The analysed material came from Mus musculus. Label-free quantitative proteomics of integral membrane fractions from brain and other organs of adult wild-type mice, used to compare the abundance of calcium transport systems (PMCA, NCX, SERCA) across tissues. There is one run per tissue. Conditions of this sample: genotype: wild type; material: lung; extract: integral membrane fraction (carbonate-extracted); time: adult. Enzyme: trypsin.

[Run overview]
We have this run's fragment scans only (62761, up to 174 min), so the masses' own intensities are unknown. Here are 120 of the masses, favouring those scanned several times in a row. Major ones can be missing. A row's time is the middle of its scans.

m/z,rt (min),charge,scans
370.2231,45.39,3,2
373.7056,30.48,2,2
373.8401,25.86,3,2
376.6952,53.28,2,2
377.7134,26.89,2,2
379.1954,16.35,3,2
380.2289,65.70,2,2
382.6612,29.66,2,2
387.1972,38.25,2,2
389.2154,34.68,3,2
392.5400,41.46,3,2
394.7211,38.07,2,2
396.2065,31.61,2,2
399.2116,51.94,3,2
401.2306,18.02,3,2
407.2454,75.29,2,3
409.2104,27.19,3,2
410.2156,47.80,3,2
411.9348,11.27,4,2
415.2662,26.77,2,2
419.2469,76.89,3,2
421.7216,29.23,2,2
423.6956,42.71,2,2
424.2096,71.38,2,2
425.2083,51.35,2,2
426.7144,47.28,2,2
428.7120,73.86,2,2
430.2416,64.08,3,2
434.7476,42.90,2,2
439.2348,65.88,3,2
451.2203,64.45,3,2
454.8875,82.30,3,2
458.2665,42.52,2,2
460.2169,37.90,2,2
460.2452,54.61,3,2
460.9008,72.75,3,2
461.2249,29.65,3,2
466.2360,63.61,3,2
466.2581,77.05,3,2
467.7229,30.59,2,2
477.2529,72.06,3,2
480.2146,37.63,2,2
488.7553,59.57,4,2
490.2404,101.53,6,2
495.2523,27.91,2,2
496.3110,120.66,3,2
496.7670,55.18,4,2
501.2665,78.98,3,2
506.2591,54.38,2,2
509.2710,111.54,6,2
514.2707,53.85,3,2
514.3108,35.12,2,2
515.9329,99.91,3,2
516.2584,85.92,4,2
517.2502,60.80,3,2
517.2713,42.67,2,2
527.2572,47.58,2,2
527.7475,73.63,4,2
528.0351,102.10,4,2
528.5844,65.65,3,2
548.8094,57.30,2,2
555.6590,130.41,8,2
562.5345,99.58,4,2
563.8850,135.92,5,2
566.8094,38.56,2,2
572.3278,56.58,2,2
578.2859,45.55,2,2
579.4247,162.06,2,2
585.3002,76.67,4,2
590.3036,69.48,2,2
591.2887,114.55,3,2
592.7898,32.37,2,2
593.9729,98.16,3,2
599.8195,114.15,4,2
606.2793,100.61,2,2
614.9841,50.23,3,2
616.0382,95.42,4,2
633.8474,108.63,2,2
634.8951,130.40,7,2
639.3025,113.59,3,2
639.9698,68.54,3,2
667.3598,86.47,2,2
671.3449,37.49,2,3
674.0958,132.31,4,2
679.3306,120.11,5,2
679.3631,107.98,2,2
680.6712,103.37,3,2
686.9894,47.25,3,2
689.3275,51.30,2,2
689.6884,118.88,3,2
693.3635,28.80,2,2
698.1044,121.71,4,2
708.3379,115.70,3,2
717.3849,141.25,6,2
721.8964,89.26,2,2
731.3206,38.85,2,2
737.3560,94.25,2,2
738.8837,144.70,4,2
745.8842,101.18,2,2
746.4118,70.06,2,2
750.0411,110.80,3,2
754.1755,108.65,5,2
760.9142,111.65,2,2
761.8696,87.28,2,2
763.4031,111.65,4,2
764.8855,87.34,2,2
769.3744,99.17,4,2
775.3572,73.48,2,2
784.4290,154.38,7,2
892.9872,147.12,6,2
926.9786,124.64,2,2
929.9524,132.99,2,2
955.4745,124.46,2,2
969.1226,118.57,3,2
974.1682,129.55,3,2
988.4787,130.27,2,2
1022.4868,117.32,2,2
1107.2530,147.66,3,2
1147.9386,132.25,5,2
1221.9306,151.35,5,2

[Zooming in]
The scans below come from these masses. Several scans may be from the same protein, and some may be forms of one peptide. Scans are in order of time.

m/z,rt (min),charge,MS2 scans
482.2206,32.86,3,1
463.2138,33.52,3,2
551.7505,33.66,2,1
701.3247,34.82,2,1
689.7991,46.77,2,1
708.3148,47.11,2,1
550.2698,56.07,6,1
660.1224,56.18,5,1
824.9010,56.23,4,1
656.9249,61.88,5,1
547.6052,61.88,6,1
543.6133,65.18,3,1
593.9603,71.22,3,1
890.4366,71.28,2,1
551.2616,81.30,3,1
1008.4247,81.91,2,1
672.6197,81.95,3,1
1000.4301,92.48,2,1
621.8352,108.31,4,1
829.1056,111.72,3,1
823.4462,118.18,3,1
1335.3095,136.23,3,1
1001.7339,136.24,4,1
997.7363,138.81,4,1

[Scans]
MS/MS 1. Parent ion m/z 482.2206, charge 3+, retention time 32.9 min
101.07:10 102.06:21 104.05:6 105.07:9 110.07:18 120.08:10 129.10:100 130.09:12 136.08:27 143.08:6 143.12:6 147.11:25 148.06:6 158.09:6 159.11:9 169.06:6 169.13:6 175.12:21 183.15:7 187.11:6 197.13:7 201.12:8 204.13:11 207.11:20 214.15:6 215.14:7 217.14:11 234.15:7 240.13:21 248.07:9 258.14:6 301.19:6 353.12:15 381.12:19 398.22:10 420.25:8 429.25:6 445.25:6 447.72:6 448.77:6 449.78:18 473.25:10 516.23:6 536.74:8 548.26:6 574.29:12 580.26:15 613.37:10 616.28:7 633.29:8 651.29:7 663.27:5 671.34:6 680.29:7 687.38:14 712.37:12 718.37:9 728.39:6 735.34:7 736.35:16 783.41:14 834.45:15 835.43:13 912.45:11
Top candidate: EGVSC[+57.0215]EASNIH[+57.0215]GK
Posterior probability: 0.90
Identified fragments:
a1: 102.06
immonium H: 110.07
y1-H2O: 129.10
y1-NH3: 130.09
y1: 147.11
b2-H2O: 169.06
y2-NH3: 187.11
y2: 204.13
a3: 258.14
y3: 398.22
y8-H2O²⁺: 447.72
y9²⁺: 536.74
y10²⁺: 580.26
y6: 712.37
y7: 783.41
y8: 912.45

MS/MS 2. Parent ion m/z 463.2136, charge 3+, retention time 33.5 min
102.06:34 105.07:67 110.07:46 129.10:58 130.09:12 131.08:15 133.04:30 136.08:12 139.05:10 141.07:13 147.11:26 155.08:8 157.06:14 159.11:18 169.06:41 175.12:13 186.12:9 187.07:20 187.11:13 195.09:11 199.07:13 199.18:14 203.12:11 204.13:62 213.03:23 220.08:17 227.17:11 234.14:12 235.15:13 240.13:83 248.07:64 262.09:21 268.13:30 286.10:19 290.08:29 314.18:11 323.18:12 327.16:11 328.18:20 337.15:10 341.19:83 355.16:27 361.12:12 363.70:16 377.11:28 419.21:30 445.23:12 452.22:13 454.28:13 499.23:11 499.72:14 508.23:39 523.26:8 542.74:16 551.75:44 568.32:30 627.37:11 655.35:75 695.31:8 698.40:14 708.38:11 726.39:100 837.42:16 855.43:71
Against scan 1, the neutral mass is about 57.02 Da lighter. Recurring here: scan 1's y1 and y2. Moved by the same mass, divided by the ion's charge: scan 1's y3 to 341.19, y6 to 655.35, y7 to 726.39, y8 to 855.43, y9²⁺ to 508.23.
Top candidate: EGVSC[+57.0215]EASNIHGK
Posterior probability: 0.99
Identified fragments:
a1: 102.06
immonium H: 110.07
y1-H2O: 129.10
y1-NH3: 130.09
immonium C(cam): 133.04
y1: 147.11
b2-H2O: 169.06
y2-H2O: 186.12
b2: 187.07
y2-NH3: 187.11
int(HG): 195.09
y2: 204.13
int(SC[+57.0215]-CO): 220.08
int(SC[+57.0215]): 248.07
int(C[+57.0215]E-CO): 262.09
b3-H2O: 268.13
int(C[+57.0215]E): 290.08
y3-H2O: 323.18
y6²⁺: 328.18
y3: 341.19
b4-H2O: 355.16
int(C[+57.0215]EA): 361.12
y7²⁺: 363.70
int(SC[+57.0215]E): 377.11
y8-H2O²⁺: 419.21
int(SNIH): 452.22
y4: 454.28
y9-H2O²⁺: 499.23
y9-NH3²⁺: 499.72
y9²⁺: 508.23
y10-H2O²⁺: 542.74
y10²⁺: 551.75
y5: 568.32
y6: 655.35
y7-H2O: 708.38
y7: 726.39
y8-H2O: 837.42
y8: 855.43

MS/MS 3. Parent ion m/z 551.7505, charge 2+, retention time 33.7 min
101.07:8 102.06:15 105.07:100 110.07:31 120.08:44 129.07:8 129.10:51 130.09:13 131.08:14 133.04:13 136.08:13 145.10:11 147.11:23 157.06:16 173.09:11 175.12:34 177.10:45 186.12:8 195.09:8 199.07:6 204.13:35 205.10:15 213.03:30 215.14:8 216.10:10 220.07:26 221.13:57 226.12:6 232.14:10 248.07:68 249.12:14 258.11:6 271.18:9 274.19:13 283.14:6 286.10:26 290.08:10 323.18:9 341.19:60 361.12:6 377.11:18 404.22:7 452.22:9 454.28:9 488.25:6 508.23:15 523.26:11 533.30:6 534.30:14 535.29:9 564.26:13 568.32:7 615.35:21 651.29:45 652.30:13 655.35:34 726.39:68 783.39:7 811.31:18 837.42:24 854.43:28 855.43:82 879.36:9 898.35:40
Against scan 2, this peptide measures about 285.13 Da lighter. Recurring here: that scan's y1, y2, y3, y4, y5, y6, y7 and y8.
Top candidate: SC[+57.0215]EASNIHGK
Posterior probability: 0.99
Identified fragments:
immonium E: 102.06
immonium H: 110.07
y1-H2O: 129.10
y1-NH3: 130.09
immonium C(cam): 133.04
y1: 147.11
y2-H2O: 186.12
y2: 204.13
a2: 220.07
b2: 248.07
y3-H2O: 323.18
y3: 341.19
int(C[+57.0215]EA): 361.12
b3: 377.11
int(SNIH): 452.22
y4: 454.28
y5: 568.32
y6: 655.35
y7: 726.39
y8-H2O: 837.42
y8: 855.43

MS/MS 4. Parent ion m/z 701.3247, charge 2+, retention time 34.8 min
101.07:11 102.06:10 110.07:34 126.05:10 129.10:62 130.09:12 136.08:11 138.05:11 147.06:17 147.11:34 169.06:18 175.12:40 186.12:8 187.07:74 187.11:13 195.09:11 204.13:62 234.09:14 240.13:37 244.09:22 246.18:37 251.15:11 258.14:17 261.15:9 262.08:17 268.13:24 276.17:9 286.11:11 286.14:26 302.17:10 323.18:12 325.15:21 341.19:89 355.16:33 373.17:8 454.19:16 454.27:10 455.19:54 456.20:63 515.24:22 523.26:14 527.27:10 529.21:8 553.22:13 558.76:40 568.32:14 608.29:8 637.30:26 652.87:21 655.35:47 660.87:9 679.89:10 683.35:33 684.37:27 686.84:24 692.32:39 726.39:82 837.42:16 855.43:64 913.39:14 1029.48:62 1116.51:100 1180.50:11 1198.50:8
Compared with scan 2, the neutral mass is about 14.02 Da heavier. Shared peaks include scan 2's y1, y2, y3, y4, y5, y6, y7 and y8. Moved by the same mass, divided by the ion's charge: scan 2's y9²⁺ to 515.24, y10²⁺ to 558.76.
Top candidate: EGVSC[+71.0371]EASNIHGK
Posterior probability: 0.90
Identified fragments:
a1: 102.06
immonium H: 110.07
y1-H2O: 129.10
y1-NH3: 130.09
y1: 147.11
b2-H2O: 169.06
y2-H2O: 186.12
b2: 187.07
y2-NH3: 187.11
int(HG): 195.09
y2: 204.13
int(SC[+71.0371]-CO): 234.09
int(IH): 251.15
a3: 258.14
int(SC[+71.0371]): 262.08
b3-H2O: 268.13
b3: 286.14
y3-H2O: 323.18
y3: 341.19
b4-H2O: 355.16
b4: 373.17
y4: 454.27
y9²⁺: 515.24
b5-H2O: 529.21
y10²⁺: 558.76
y5: 568.32
y11²⁺: 608.29
y6: 655.35
precursor-H2O²⁺: 692.32
y7: 726.39
y8-H2O: 837.42
y8: 855.43
y9: 1029.48
y10: 1116.51
b11-H2O: 1180.50
b11: 1198.50

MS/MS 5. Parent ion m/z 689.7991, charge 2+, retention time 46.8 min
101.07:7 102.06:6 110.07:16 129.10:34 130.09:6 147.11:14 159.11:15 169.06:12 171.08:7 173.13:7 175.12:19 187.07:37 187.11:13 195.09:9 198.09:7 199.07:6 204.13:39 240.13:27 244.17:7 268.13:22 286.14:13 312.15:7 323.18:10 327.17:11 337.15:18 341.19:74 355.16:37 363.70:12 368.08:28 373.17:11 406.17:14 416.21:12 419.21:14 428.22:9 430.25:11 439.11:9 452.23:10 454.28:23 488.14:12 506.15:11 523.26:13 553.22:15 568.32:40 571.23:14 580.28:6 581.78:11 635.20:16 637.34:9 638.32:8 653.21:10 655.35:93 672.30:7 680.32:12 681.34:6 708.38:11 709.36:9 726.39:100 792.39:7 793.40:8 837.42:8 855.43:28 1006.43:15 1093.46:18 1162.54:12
Relative to scan 2, this peptide measures about 9.04 Da lighter. The peaks in common include that scan's y2, y3, y4, y5, y6, y7, y7²⁺ and y8.
Top candidate: EGVSC[+47.9847]EASNIHGK
Posterior probability: 0.90
Identified fragments:
a1: 102.06
immonium H: 110.07
y1-H2O: 129.10
y1-NH3: 130.09
y1: 147.11
b2-H2O: 169.06
b2: 187.07
y2-NH3: 187.11
int(HG): 195.09
y2: 204.13
b3-H2O: 268.13
b3: 286.14
y3-H2O: 323.18
y3: 341.19
b4-H2O: 355.16
y7²⁺: 363.70
int(SC[+47.9847]E): 368.08
b4: 373.17
y8-H2O²⁺: 419.21
y8²⁺: 428.22
int(SC[+47.9847]EA): 439.11
int(SNIH): 452.23
y4: 454.28
b5-H2O: 506.15
y5: 568.32
b6-H2O: 635.20
y6-H2O: 637.34
y6-NH3: 638.32
b6: 653.21
y6: 655.35
y7-H2O: 708.38
y7-NH3: 709.36
y7: 726.39
y8-H2O: 837.42
y8: 855.43
y9: 1006.43
y10: 1093.46

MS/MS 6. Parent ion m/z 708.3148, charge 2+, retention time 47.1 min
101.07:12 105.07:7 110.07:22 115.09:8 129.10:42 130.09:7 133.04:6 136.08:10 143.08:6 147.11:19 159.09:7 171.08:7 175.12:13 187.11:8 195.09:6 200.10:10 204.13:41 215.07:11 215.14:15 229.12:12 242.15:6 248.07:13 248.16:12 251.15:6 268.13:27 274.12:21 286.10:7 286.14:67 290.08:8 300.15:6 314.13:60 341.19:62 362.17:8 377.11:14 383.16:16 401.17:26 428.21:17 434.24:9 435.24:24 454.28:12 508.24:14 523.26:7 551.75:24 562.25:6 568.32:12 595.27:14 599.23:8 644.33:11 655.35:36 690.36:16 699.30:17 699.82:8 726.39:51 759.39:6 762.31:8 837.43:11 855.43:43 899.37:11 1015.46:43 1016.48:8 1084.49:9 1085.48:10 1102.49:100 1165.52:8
Against scan 2, the neutral mass is about 28.00 Da heavier. Shared peaks include scan 2's y3, y4, y5, y6, y7, y8, y9²⁺ and y10²⁺. Shifted by that mass: scan 2's b2 to 215.07.
Top candidate: [+27.9949]-EGVSC[+57.0215]EASNIHGK
Posterior probability: 0.90
Identified fragments:
immonium H: 110.07
y1-H2O: 129.10
y1-NH3: 130.09
immonium C(cam): 133.04
y1: 147.11
y2-NH3: 187.11
int(HG): 195.09
y2: 204.13
b2: 215.07
int(SC[+57.0215]): 248.07
int(IH): 251.15
a3: 286.14
int(C[+57.0215]E): 290.08
b3: 314.13
y3: 341.19
int(SC[+57.0215]E): 377.11
b4-H2O: 383.16
b4: 401.17
y4: 454.28
y9²⁺: 508.24
y10²⁺: 551.75
y5: 568.32
y6: 655.35
precursor-H2O²⁺: 699.30
y7: 726.39
y8-H2O: 837.43
y8: 855.43
y9: 1015.46
y10-H2O: 1084.49
y10: 1102.49

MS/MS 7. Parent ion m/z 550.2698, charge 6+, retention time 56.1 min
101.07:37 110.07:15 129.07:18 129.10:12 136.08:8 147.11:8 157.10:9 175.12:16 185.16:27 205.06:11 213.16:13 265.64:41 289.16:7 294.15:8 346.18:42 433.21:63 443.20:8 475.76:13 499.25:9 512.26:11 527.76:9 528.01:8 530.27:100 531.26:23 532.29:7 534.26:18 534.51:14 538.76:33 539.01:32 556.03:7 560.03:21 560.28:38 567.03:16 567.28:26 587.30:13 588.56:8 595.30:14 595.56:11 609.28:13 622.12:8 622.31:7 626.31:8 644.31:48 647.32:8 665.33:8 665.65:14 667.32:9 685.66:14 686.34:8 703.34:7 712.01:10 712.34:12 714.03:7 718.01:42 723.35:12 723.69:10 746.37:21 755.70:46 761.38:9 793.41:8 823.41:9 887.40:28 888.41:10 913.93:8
Top candidate: GAPPAREPELSHSGSERPEHTGLLM[+15.9949]GGPSGGGR
Posterior probability: 0.90
Identified fragments:
a2: 101.07
immonium H: 110.07
b2: 129.07
y1: 175.12
int(M[+15.9949]G): 205.06
y6²⁺: 265.64
y3: 289.16
y7²⁺: 294.15
y4: 346.18
y5: 433.21
y6-H2O: 512.26
y6: 530.27
y8: 644.31
b13²⁺: 665.33
y21³⁺: 685.66
y15-H2O²⁺: 712.34
y10-NH3: 887.40
b9-NH3: 888.41

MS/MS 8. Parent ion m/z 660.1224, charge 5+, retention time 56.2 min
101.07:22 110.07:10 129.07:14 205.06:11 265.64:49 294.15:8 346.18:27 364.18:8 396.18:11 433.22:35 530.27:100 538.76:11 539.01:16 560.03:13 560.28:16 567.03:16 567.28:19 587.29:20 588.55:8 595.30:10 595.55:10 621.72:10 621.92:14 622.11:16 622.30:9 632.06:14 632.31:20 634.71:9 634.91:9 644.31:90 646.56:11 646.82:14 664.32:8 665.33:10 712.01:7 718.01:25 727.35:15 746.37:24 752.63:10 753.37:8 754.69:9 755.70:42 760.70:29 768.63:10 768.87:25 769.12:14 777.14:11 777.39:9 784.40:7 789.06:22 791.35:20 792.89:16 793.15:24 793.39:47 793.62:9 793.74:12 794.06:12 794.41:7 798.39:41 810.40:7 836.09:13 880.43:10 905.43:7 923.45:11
The same neutral mass as scan 7, in a different charge state and at about the same time. Shared peaks include that scan's b2, b13²⁺, y4, y5, y6, y6²⁺, y7²⁺ and y8.
Top candidate: GAPPAREPELSHSGSERPEHTGLLM[+15.9949]GGPSGGGR
Posterior probability: 0.90
Identified fragments:
a2: 101.07
immonium H: 110.07
b2: 129.07
int(M[+15.9949]G): 205.06
y6²⁺: 265.64
y7²⁺: 294.15
y4: 346.18
y9-CH4SO²⁺: 364.18
y9²⁺: 396.18
y5: 433.22
y6: 530.27
y7: 587.29
y8: 644.31
b13²⁺: 665.33
y9-CH4SO: 727.35
b22³⁺: 760.70
y9: 791.35
b23³⁺: 798.39
b24³⁺: 836.09

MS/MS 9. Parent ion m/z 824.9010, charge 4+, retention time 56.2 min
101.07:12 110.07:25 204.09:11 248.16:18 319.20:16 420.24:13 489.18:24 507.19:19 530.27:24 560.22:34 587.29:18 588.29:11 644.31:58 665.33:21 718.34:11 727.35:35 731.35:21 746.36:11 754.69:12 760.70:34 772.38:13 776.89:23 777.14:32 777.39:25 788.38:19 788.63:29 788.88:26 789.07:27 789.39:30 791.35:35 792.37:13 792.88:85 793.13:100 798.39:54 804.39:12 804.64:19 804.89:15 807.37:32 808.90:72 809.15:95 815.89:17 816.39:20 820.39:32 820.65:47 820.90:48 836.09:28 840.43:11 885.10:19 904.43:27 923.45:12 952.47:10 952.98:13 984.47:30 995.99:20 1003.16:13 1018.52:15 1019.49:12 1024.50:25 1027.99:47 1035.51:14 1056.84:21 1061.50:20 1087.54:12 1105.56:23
The same neutral mass as scan 7, in a different charge state and at about the same time. The peaks in common include scan 7's b13²⁺, y6 and y8.
Top candidate: GAPPAREPELSHSGSERPEHTGLLM[+15.9949]GGPSGGGR
Posterior probability: 0.90
Identified fragments:
a2: 101.07
immonium H: 110.07
y6: 530.27
y7: 587.29
y13²⁺: 588.29
y8: 644.31
b13²⁺: 665.33
y9-CH4SO: 727.35
y22³⁺: 731.35
b22³⁺: 760.70
y9: 791.35
b16-H2O²⁺: 792.88
b23³⁺: 798.39
precursor-CH4SO⁴⁺: 808.90
precursor-CH4SO⁴⁺ iso1: 809.15
precursor-H2O⁴⁺: 820.39
precursor-NH3⁴⁺: 820.65
precursor-NH3⁴⁺ iso1: 820.90
b24³⁺: 836.09
y10-CH4SO: 840.43
b25³⁺: 885.10
y10: 904.43
y20-CH4SO²⁺: 952.47
y20-CH4SO²⁺ iso1: 952.98
y20²⁺: 984.47
y21-CH4SO²⁺: 995.99
b10: 1018.52
y30³⁺: 1024.50
y21²⁺: 1027.99
y31³⁺: 1056.84
b20²⁺: 1061.50
b11-H2O: 1087.54
b11: 1105.56

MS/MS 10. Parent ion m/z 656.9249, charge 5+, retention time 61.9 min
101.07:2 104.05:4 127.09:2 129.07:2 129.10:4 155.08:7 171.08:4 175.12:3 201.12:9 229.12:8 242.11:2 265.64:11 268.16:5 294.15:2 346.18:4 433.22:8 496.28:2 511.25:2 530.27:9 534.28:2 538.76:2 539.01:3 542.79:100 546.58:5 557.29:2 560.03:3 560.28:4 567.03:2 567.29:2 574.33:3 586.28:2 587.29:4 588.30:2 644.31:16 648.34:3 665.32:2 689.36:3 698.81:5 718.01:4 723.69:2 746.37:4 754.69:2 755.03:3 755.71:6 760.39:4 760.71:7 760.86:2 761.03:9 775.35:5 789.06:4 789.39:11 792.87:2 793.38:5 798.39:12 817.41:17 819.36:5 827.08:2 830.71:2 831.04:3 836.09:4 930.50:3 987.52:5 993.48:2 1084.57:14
Against scan 9, the neutral mass is about 15.99 Da lighter. Recurring here: that scan's b13²⁺, b23³⁺, b24³⁺, y6, y7 and y8. Shifted by that mass: scan 9's y9 to 775.35.
Top candidate: GAPPAREPELSHSGSERPEHTGLLMGGPSGGGR
Posterior probability: 0.90
Identified fragments:
a2: 101.07
immonium M: 104.05
b2: 129.07
y1: 175.12
int(GPS): 242.11
y6²⁺: 265.64
y7²⁺: 294.15
y4: 346.18
y5: 433.22
y6: 530.27
y17³⁺: 560.28
y7: 587.29
y8: 644.31
b13²⁺: 665.32
y23³⁺: 755.03
y9: 775.35
b16-H2O²⁺: 792.87
b23³⁺: 798.39
b24³⁺: 836.09

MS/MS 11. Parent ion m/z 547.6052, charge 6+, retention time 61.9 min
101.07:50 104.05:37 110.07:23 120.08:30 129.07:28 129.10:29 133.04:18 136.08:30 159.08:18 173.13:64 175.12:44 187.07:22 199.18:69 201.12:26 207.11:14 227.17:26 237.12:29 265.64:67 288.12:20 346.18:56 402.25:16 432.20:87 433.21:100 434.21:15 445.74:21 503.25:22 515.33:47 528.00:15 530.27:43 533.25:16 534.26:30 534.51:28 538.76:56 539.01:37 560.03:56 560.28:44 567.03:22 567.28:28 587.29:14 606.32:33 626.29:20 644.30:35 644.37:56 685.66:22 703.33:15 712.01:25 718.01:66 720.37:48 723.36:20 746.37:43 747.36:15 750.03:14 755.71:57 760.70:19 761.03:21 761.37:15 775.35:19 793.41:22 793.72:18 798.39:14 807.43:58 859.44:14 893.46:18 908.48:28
Same neutral mass as scan 10, in a different charge state and at about the same time. Shared peaks include that scan's y1, y4, y5, y6, y6²⁺, y7, y9 and y17³⁺.
Top candidate: GAPPAREPELSHSGSERPEHTGLLMGGPSGGGR
Posterior probability: 0.90
Identified fragments:
a2: 101.07
immonium M: 104.05
immonium H: 110.07
b2: 129.07
y1: 175.12
y6²⁺: 265.64
y4: 346.18
y5: 433.21
y6: 530.27
y17³⁺: 560.28
y7: 587.29
b22³⁺: 760.70
y9: 775.35
b23³⁺: 798.39

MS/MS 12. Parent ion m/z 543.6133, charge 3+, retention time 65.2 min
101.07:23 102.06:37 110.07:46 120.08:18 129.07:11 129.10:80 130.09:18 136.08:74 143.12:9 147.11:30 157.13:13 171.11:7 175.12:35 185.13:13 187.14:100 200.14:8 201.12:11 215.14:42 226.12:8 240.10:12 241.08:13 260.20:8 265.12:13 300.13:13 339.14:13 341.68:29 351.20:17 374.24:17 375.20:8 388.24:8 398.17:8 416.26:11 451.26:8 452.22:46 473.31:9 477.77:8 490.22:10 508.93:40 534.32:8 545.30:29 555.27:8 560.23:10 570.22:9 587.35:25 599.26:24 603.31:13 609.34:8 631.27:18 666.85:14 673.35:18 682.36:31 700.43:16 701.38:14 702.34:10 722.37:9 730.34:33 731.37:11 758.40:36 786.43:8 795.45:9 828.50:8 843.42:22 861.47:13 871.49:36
Top candidate: QQGTQEEQLNVNLK
Posterior probability: 0.90
Identified fragments:
a1: 101.07
immonium E: 102.06
y1-H2O: 129.10
y1-NH3: 130.09
y1: 147.11
b2-NH3: 240.10
y2: 260.20
y3: 374.24
b4-NH3: 398.17
y4: 473.31
y5: 587.35
y6: 700.43
y7: 828.50

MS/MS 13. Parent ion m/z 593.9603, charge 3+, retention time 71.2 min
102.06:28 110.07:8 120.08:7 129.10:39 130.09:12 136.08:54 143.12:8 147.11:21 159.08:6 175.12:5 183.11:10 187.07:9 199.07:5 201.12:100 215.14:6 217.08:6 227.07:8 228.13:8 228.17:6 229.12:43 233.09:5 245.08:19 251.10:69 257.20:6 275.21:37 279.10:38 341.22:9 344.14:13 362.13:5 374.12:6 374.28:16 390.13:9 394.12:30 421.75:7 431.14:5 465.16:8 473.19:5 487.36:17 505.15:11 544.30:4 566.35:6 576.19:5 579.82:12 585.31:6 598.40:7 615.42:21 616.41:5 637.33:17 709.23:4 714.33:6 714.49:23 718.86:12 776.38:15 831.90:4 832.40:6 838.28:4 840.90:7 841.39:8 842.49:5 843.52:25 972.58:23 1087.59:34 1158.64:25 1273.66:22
Top candidate: VEDYDADEEVQLVKK
Posterior probability: 0.99
Identified fragments:
immonium E: 102.06
y1-H2O: 129.10
y1-NH3: 130.09
immonium Y: 136.08
y1: 147.11
int(DA-CO): 159.08
int(DA): 187.07
a2: 201.12
int(ED-CO): 217.08
int(ED-H2O): 227.07
int(VQ): 228.13
int(VK): 228.17
b2: 229.12
int(ED): 245.08
int(DY-CO): 251.10
y2-H2O: 257.20
y2: 275.21
int(DY): 279.10
int(VQL): 341.22
b3: 344.14
int(DEE): 374.12
y3: 374.28
int(DYD): 394.12
int(DADE): 431.14
int(DYDA): 465.16
int(DEEV): 473.19
y4: 487.36
y9²⁺: 544.30
y10²⁺: 579.82
y5-NH3: 598.40
y5: 615.42
y11²⁺: 637.33
y6: 714.49
y12²⁺: 718.86
y13²⁺: 776.38
y14-H2O²⁺: 831.90
y14-H2O²⁺ iso1: 832.40
y14²⁺: 840.90
y8: 972.58
y9: 1087.59
y10: 1158.64
y11: 1273.66

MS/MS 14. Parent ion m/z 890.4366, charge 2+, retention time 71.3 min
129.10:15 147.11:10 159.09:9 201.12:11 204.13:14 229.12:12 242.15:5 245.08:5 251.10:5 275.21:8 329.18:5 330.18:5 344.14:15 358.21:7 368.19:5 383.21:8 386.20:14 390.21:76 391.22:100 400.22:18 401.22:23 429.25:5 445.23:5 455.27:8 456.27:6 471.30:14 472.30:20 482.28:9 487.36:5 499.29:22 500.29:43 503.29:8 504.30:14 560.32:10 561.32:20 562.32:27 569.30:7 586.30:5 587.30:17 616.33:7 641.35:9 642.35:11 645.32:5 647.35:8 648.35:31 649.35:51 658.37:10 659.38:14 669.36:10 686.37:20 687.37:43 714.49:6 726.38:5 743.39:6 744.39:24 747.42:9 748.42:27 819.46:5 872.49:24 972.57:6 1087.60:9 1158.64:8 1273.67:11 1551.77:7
The same neutral mass as scan 13, in a different charge state and at about the same time. The peaks in common include that scan's y1, y2, y4, y6, y8, y9, y10 and y11.
Top candidate: VEDYDADEEVQLVKK
Posterior probability: 0.90
Identified fragments:
y1-H2O: 129.10
y1: 147.11
a2: 201.12
b2: 229.12
y2: 275.21
b3: 344.14
y4: 487.36
y6: 714.49
y8: 972.57
y9: 1087.60
y10: 1158.64
y11: 1273.67
y13: 1551.77

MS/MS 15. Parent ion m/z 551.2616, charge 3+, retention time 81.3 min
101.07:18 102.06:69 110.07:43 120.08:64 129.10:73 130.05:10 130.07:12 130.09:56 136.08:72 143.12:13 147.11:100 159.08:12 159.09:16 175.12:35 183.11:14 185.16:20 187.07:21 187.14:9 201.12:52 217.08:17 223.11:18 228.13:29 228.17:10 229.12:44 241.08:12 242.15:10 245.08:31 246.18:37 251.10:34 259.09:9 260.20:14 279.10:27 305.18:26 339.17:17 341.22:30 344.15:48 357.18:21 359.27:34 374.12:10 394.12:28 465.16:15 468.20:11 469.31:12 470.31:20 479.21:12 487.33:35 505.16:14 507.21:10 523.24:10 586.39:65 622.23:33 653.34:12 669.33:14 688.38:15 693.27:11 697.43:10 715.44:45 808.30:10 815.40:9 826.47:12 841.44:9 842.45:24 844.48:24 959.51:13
Against scan 14, the neutral mass is about 128.10 Da lighter. Shared peaks include that scan's b2, b3 and y1. Moved by the same mass: that scan's y4 to 359.27 (y3 here), y6 to 586.39 (y5 here), y8 to 844.48 (y7 here), y9 to 959.51 (y8 here).
Top candidate: VEDYDADEEVQLVK
Posterior probability: 0.99
Identified fragments:
immonium Q: 101.07
immonium E: 102.06
y1-H2O: 129.10
y1-NH3: 130.09
immonium Y: 136.08
y1: 147.11
int(DA-CO): 159.08
int(DA): 187.07
a2: 201.12
int(ED-CO): 217.08
int(VQ): 228.13
y2-H2O: 228.17
b2: 229.12
int(EE-H2O): 241.08
int(QL): 242.15
int(ED): 245.08
y2: 246.18
int(DY-CO): 251.10
int(EE): 259.09
int(DY): 279.10
int(EVQ-H2O): 339.17
int(VQL): 341.22
b3: 344.15
int(EVQ): 357.18
y3: 359.27
int(DEE): 374.12
int(DYD): 394.12
int(DYDA): 465.16
y4-H2O: 469.31
a4: 479.21
y4: 487.33
b4: 507.21
y5: 586.39
b5: 622.23
b6: 693.27
y6-H2O: 697.43
y6: 715.44
b7: 808.30
y7-H2O: 826.47
y7: 844.48
y8: 959.51

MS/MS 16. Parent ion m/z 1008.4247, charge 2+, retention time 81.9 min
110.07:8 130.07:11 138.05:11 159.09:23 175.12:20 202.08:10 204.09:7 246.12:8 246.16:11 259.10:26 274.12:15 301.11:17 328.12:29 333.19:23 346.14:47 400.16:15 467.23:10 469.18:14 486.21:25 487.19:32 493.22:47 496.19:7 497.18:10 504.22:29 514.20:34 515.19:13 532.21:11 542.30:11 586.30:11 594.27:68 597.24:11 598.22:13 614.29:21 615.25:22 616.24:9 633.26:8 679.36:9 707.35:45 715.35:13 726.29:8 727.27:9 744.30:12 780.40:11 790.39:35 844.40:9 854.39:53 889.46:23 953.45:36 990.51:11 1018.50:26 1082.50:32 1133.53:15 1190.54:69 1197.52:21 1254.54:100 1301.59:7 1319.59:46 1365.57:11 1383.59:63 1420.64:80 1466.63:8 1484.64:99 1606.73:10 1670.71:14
Top candidate: SGNSWTEGDEVM[+15.9949]LTC[+57.0215]SAR
Posterior probability: 0.99
Identified fragments:
immonium W: 159.09
y1: 175.12
int(NS): 202.08
int(SW-CO): 246.12
y2: 246.16
b3: 259.10
int(SW): 274.12
b4-H2O: 328.12
y3: 333.19
b4: 346.14
y4: 493.22
a5: 504.22
b5-H2O: 514.20
b5-NH3: 515.19
b5: 532.21
y5: 594.27
b6-H2O: 615.25
b6-NH3: 616.24
b6: 633.26
y6: 707.35
b7-H2O: 744.30
y7-CH4SO: 790.39
y7: 854.39
y8-CH4SO: 889.46
y8: 953.45
y9-CH4SO: 1018.50
y9: 1082.50
y10-CH4SO: 1133.53
y11-CH4SO: 1190.54
y10: 1197.52
y11: 1254.54
y12-CH4SO: 1319.59
y12-H2O: 1365.57
y12: 1383.59
y13-CH4SO: 1420.64
y13-H2O: 1466.63
y13: 1484.64
y14: 1670.71

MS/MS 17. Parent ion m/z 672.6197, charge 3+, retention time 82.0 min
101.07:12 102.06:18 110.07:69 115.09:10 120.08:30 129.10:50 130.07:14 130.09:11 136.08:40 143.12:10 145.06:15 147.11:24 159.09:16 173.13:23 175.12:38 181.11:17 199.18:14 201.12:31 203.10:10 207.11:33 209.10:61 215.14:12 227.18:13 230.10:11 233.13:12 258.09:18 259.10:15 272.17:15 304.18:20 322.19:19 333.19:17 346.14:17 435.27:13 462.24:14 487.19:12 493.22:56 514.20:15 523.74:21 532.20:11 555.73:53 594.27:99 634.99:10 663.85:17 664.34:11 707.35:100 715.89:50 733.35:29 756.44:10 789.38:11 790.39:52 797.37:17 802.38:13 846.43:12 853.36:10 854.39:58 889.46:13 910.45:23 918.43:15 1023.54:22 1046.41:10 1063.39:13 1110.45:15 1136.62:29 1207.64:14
The same neutral mass as scan 16, in a different charge state and at about the same time. The peaks in common include that scan's b3, b4, y1, y3, y4, y5, y6 and y7.
Top candidate: SGNSWTEGDEVM[+15.9949]LTC[+57.0215]SAR
Posterior probability: 0.99
Identified fragments:
immonium E: 102.06
b2: 145.06
immonium W: 159.09
y1: 175.12
b3: 259.10
y3: 333.19
b4: 346.14
y4: 493.22
y5: 594.27
y6: 707.35
y7-CH4SO: 790.39
y7: 854.39
y8-CH4SO: 889.46
b10: 1063.39

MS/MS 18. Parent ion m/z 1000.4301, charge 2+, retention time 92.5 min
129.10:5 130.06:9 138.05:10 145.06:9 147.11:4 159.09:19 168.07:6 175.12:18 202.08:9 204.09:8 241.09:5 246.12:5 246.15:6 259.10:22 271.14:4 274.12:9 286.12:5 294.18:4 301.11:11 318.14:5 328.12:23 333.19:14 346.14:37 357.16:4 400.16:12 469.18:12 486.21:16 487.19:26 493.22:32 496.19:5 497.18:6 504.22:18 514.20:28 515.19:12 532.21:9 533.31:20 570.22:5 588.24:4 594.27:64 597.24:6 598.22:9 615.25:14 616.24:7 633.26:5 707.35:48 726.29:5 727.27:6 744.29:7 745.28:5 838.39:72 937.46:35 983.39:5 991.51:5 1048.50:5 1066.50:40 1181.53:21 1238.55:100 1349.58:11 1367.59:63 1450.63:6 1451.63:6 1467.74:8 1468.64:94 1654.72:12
Against scan 16, the neutral mass is about 15.99 Da lighter. Recurring here: that scan's b5, b6, y1, y2, y3, y4, y5 and y6. Moved by the same mass: scan 16's y7 to 838.39, y8 to 937.46, y9 to 1066.50, y10 to 1181.53, y11 to 1238.55.
Top candidate: SGNSWTEGDEVMLTC[+57.0215]SAR
Posterior probability: 0.99
Identified fragments:
b2: 145.06
immonium W: 159.09
y1: 175.12
int(NS): 202.08
b3-H2O: 241.09
int(SW-CO): 246.12
y2: 246.15
b3: 259.10
int(SW): 274.12
a4: 318.14
b4-H2O: 328.12
y3: 333.19
b4: 346.14
y4: 493.22
a5: 504.22
b5-H2O: 514.20
b5-NH3: 515.19
b5: 532.21
y5: 594.27
b6-H2O: 615.25
b6-NH3: 616.24
b6: 633.26
y6: 707.35
b7-NH3: 745.28
y7: 838.39
y8: 937.46
y9-H2O: 1048.50
y9: 1066.50
y10: 1181.53
y11: 1238.55
y12-H2O: 1349.58
y12: 1367.59
y13-H2O: 1450.63
y13-H2O iso1: 1451.63
y13: 1468.64
y14: 1654.72

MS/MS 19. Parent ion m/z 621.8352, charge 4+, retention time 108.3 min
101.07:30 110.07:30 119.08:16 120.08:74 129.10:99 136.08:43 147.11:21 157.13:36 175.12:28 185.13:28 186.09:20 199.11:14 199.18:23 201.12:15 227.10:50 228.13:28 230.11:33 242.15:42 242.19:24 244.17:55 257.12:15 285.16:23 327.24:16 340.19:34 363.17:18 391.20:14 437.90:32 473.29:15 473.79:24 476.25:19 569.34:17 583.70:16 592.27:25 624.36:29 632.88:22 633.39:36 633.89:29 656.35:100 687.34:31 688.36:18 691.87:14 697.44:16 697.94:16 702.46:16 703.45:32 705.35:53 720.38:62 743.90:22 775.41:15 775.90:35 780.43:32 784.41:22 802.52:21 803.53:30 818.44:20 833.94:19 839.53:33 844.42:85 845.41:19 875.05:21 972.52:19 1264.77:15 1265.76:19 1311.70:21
Top candidate: TQSFQLIVQGAPELKPNEIM[+15.9949]PK
Posterior probability: 0.99
Identified fragments:
immonium Q: 101.07
immonium F: 120.08
y1-H2O: 129.10
y1: 147.11
b2: 230.11
y2: 244.17
int(QGA): 257.12
int(VQG): 285.16
int(PEL): 340.19
int(QSF): 363.17
y3: 391.20
y11³⁺: 437.90
int(SFQL): 476.25
b5: 592.27
y11-CH4SO²⁺: 624.36
y11²⁺: 656.35
b6-H2O: 687.34
y12²⁺: 691.87
b6: 705.35
y13²⁺: 720.38
y14-H2O²⁺: 775.41
y14-NH3²⁺: 775.90
y7-CH4SO: 780.43
y14²⁺: 784.41
b7: 818.44
y15²⁺: 833.94
y7: 844.42
y8: 972.52
y11: 1311.70

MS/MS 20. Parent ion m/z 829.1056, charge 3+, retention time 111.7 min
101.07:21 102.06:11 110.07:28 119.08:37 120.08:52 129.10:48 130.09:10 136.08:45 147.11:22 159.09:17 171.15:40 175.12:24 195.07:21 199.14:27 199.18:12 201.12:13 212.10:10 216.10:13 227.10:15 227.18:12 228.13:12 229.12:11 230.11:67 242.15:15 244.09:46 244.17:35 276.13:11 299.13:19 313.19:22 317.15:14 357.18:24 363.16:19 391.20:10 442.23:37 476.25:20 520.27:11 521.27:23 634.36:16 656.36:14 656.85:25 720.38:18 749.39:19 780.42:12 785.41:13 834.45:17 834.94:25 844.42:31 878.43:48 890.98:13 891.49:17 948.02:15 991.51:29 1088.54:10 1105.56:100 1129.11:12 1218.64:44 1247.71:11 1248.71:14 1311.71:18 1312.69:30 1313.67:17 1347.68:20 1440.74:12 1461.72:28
Against scan 19, the neutral mass is about 0.98 Da heavier. Recurring here: scan 19's b2, y1, y2, y3, y7, y11, y11²⁺ and y13²⁺. Shifted by that mass, divided by the ion's charge: that scan's y15²⁺ to 834.45.
Top candidate: TQSFQLIVQ[+0.9840]GAPELKPNEIM[+15.9949]PK
Posterior probability: 0.75
Lower-ranked matches: TQSFQLIVQ[+0.9840]GAPELKPNEIMP[+15.9949]K (0.05); something unlisted (0.20)
Same sequence; the site is what is uncertain.
Identified fragments under the best match:
immonium Q: 101.07
immonium E: 102.06
immonium F: 120.08
y1-H2O: 129.10
y1-NH3: 130.09
y1: 147.11
b2-H2O: 212.10
b2: 230.11
y2: 244.17
b3-H2O: 299.13
b3: 317.15
int(NEI): 357.18
int(QSF): 363.16
y3: 391.20
int(SFQL): 476.25
y11²⁺: 656.36
y13²⁺: 720.38
y7-CH4SO: 780.42
y15²⁺: 834.45
y7: 844.42
y16²⁺: 890.98
y16²⁺ iso1: 891.49
b18²⁺: 991.51
y11-CH4SO: 1247.71
y11-CH4SO iso1: 1248.71
y11: 1311.71

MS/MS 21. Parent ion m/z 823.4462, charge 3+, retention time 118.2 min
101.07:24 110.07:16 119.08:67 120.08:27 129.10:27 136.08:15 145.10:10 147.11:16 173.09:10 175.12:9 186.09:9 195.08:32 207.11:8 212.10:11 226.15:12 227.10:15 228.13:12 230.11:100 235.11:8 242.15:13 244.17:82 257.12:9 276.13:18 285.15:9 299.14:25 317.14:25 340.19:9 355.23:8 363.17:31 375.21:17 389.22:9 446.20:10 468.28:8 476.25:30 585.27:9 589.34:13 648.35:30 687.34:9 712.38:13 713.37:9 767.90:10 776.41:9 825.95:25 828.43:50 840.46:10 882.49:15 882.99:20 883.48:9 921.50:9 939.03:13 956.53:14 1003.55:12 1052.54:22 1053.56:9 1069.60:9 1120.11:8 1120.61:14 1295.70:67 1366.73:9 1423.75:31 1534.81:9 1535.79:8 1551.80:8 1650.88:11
Relative to scan 19, this peptide measures about 15.99 Da lighter. Shared peaks include scan 19's b2, y1 and y2. Moved by the same mass, divided by the ion's charge: scan 19's y3 to 375.21, y7 to 828.43, y8 to 956.53, y11 to 1295.70, y11²⁺ to 648.35.
Top candidate: TQSFQLIVQGAPELKPNEIMPK
Posterior probability: 0.99
Identified fragments:
immonium Q: 101.07
immonium F: 120.08
y1-H2O: 129.10
y1: 147.11
int(QG): 186.09
int(SF-CO): 207.11
b2-H2O: 212.10
y2-H2O: 226.15
int(PE): 227.10
int(VQ): 228.13
b2: 230.11
int(SF): 235.11
int(QL): 242.15
y2: 244.17
int(QGA): 257.12
int(FQ): 276.13
int(VQG): 285.15
b3-H2O: 299.14
b3: 317.14
int(PEL): 340.19
int(QLI): 355.23
int(QSF): 363.17
y3: 375.21
int(FQL): 389.22
b4-H2O: 446.20
int(SFQL): 476.25
int(PNEIM): 585.27
y11²⁺: 648.35
b6-H2O: 687.34
y13²⁺: 712.38
y14-NH3²⁺: 767.90
y14²⁺: 776.41
y15²⁺: 825.95
y7: 828.43
y16²⁺: 882.49
y16²⁺ iso1: 882.99
y17²⁺: 939.03
y8: 956.53
y9: 1069.60
y20²⁺: 1120.11
y20²⁺ iso1: 1120.61
y11: 1295.70
y12: 1366.73
y13: 1423.75
y14-NH3: 1534.81
y14: 1551.80
y15: 1650.88

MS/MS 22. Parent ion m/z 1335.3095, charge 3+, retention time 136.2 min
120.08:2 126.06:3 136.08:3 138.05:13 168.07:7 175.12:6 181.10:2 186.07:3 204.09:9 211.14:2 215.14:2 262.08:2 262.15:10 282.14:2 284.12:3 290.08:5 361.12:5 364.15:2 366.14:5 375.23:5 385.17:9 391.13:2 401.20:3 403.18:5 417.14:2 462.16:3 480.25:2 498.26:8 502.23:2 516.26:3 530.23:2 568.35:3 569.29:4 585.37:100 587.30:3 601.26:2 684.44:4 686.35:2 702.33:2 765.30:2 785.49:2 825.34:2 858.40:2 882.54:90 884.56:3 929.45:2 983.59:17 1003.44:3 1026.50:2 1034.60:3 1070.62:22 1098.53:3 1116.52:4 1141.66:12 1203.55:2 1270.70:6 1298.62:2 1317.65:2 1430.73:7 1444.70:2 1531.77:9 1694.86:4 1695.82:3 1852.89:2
Top candidate: DSVTLADGPM[+15.9949]LSLQSVTFDSAGTYTC[+57.0215]EASTPTVPLLSR
Posterior probability: 0.99
Identified fragments:
immonium F: 120.08
immonium Y: 136.08
y1: 175.12
int(PL): 211.14
int(TL): 215.14
int(TC[+57.0215]): 262.08
y2: 262.15
b3-H2O: 284.12
int(C[+57.0215]EA): 361.12
int(TFD): 364.15
y3: 375.23
b4-H2O: 385.17
int(TC[+57.0215]E): 391.13
int(TLAD): 401.20
b4: 403.18
int(DGPM[+15.9949]): 417.14
b5-H2O: 498.26
b5: 516.26
y5-NH3: 568.35
b6-H2O: 569.29
y5: 585.37
b6: 587.30
y6: 684.44
int(PM[+15.9949]LSLQ): 686.35
b7: 702.33
y7: 785.49
y8: 882.54
y9: 983.59
b10: 1003.44
y10: 1070.62
b11-H2O: 1098.53
b11: 1116.52
y11: 1141.66
b12: 1203.55
y12: 1270.70
b13-H2O: 1298.62
y13: 1430.73
b14: 1444.70
y14: 1531.77
y15: 1694.86
y17: 1852.89

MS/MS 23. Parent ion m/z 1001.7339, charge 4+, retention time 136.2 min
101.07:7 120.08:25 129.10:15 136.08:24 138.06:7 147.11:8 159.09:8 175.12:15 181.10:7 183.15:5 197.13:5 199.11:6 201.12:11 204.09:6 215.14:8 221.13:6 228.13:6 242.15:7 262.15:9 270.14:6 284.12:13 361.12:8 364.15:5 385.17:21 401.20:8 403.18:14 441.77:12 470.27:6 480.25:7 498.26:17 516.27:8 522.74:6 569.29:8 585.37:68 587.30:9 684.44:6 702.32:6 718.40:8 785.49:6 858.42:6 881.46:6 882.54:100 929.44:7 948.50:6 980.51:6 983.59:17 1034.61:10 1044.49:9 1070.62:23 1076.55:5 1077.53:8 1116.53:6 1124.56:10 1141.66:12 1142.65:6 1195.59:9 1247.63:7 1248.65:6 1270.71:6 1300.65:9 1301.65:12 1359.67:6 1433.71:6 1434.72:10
The same neutral mass as scan 22, in a different charge state and at about the same time. The peaks in common include scan 22's y5, y6, y7, y8, y9, y10, y11 and y12.
Top candidate: DSVTLADGPM[+15.9949]LSLQSVTFDSAGTYTC[+57.0215]EASTPTVPLLSR
Posterior probability: 0.90
Identified fragments:
immonium Q: 101.07
immonium F: 120.08
immonium Y: 136.08
y1: 175.12
int(TP-H2O): 181.10
int(VP): 197.13
int(TP): 199.11
int(VT): 201.12
int(TL): 215.14
int(LQ): 242.15
y2: 262.15
b3-H2O: 284.12
int(C[+57.0215]EA): 361.12
int(TFD): 364.15
b4-H2O: 385.17
int(TLAD): 401.20
b4: 403.18
y8²⁺: 441.77
b5-H2O: 498.26
b5: 516.27
b6-H2O: 569.29
y5: 585.37
b6: 587.30
y6: 684.44
b7: 702.32
y7: 785.49
y8: 882.54
y9: 983.59
y10: 1070.62
b11: 1116.53
y11: 1141.66
y12: 1270.71

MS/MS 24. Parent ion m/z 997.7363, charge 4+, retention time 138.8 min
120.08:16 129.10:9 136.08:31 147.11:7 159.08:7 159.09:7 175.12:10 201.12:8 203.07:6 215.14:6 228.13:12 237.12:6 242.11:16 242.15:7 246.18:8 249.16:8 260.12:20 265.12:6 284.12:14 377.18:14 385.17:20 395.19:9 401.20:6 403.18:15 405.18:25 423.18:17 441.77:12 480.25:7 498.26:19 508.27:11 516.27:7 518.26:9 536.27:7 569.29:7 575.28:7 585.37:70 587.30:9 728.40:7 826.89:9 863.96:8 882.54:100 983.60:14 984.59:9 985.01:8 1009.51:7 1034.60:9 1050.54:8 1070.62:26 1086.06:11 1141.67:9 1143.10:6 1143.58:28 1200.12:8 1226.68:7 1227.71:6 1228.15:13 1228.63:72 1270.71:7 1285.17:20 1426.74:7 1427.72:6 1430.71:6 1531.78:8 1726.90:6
Relative to scan 23, the neutral mass is about 15.99 Da lighter. Shared peaks include that scan's b6, y1, y5, y8, y8²⁺, y10, y11 and y12.
Top candidate: DSVTLADGPMLSLQSVTFDSAGTYTC[+57.0215]EASTPTVPLLSR
Posterior probability: 0.90
Identified fragments:
immonium F: 120.08
immonium Y: 136.08
y1: 175.12
int(VT): 201.12
b2: 203.07
int(TL): 215.14
int(TY-CO): 237.12
int(LQ): 242.15
int(TY): 265.12
b3-H2O: 284.12
b4-H2O: 385.17
int(TLAD): 401.20
b4: 403.18
y8²⁺: 441.77
b5-H2O: 498.26
b5: 516.27
b6-H2O: 569.29
y5: 585.37
b6: 587.30
y8: 882.54
y10: 1070.62
y11: 1141.67
y12: 1270.71
y14: 1531.78
Further peaks fit a co-eluting peptide: TGTYIGIDAMLEGLEAEGKVDVYGYVVK, 3+, precursor 997.51. Ions: y1 147.11, b2 159.08, y2 246.18, b3 260.12, b4 423.18, b5 536.27, y6 728.40, y11 1226.68

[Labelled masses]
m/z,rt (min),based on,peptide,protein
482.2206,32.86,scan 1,EGVSC[+57.0215]EASNIH[+57.0215]GK,Bcam
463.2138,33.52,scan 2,EGVSC[+57.0215]EASNIHGK,Bcam
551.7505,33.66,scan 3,SC[+57.0215]EASNIHGK,Bcam
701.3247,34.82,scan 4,EGVSC[+71.0371]EASNIHGK,Bcam
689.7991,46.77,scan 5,EGVSC[+47.9847]EASNIHGK,Bcam
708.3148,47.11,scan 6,[+27.9949]-EGVSC[+57.0215]EASNIHGK,Bcam
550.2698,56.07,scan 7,GAPPAREPELSHSGSERPEHTGLLM[+15.9949]GGPSGGGR,Bcam
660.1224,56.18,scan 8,GAPPAREPELSHSGSERPEHTGLLM[+15.9949]GGPSGGGR,Bcam
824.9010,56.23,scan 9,GAPPAREPELSHSGSERPEHTGLLM[+15.9949]GGPSGGGR,Bcam
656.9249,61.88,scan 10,GAPPAREPELSHSGSERPEHTGLLMGGPSGGGR,Bcam
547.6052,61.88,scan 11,GAPPAREPELSHSGSERPEHTGLLMGGPSGGGR,Bcam
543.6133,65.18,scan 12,QQGTQEEQLNVNLK,Bcam
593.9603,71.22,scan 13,VEDYDADEEVQLVKK,Bcam
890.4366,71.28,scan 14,VEDYDADEEVQLVKK,Bcam
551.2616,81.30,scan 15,VEDYDADEEVQLVK,Bcam
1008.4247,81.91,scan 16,SGNSWTEGDEVM[+15.9949]LTC[+57.0215]SAR,Bcam
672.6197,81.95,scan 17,SGNSWTEGDEVM[+15.9949]LTC[+57.0215]SAR,Bcam
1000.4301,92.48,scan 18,SGNSWTEGDEVMLTC[+57.0215]SAR,Bcam
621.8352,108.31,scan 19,TQSFQLIVQGAPELKPNEIM[+15.9949]PK,Bcam
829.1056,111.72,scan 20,TQSFQLIVQ[+0.9840]GAPELKPNEIM[+15.9949]PK (site uncertain),Bcam
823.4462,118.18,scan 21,TQSFQLIVQGAPELKPNEIMPK,Bcam
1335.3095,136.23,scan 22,DSVTLADGPM[+15.9949]LSLQSVTFDSAGTYTC[+57.0215]EASTPTVPLLSR,Bcam
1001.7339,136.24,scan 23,DSVTLADGPM[+15.9949]LSLQSVTFDSAGTYTC[+57.0215]EASTPTVPLLSR,Bcam
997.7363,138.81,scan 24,DSVTLADGPMLSLQSVTFDSAGTYTC[+57.0215]EASTPTVPLLSR,Bcam

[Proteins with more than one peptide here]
- Scans 1, 2, 3, 4, 5, 6, 7, 8, 9, 10, 11, 12, 13, 14, 15, 16, 17, 18, 19, 20, 21, 22, 23 and 24: 9 peptides of Basal cell adhesion molecule (Bcam, Q9R069). These scans cover residues 299-312, 332-346, 393-470, 512-524 and 580-612 of its 622 residues.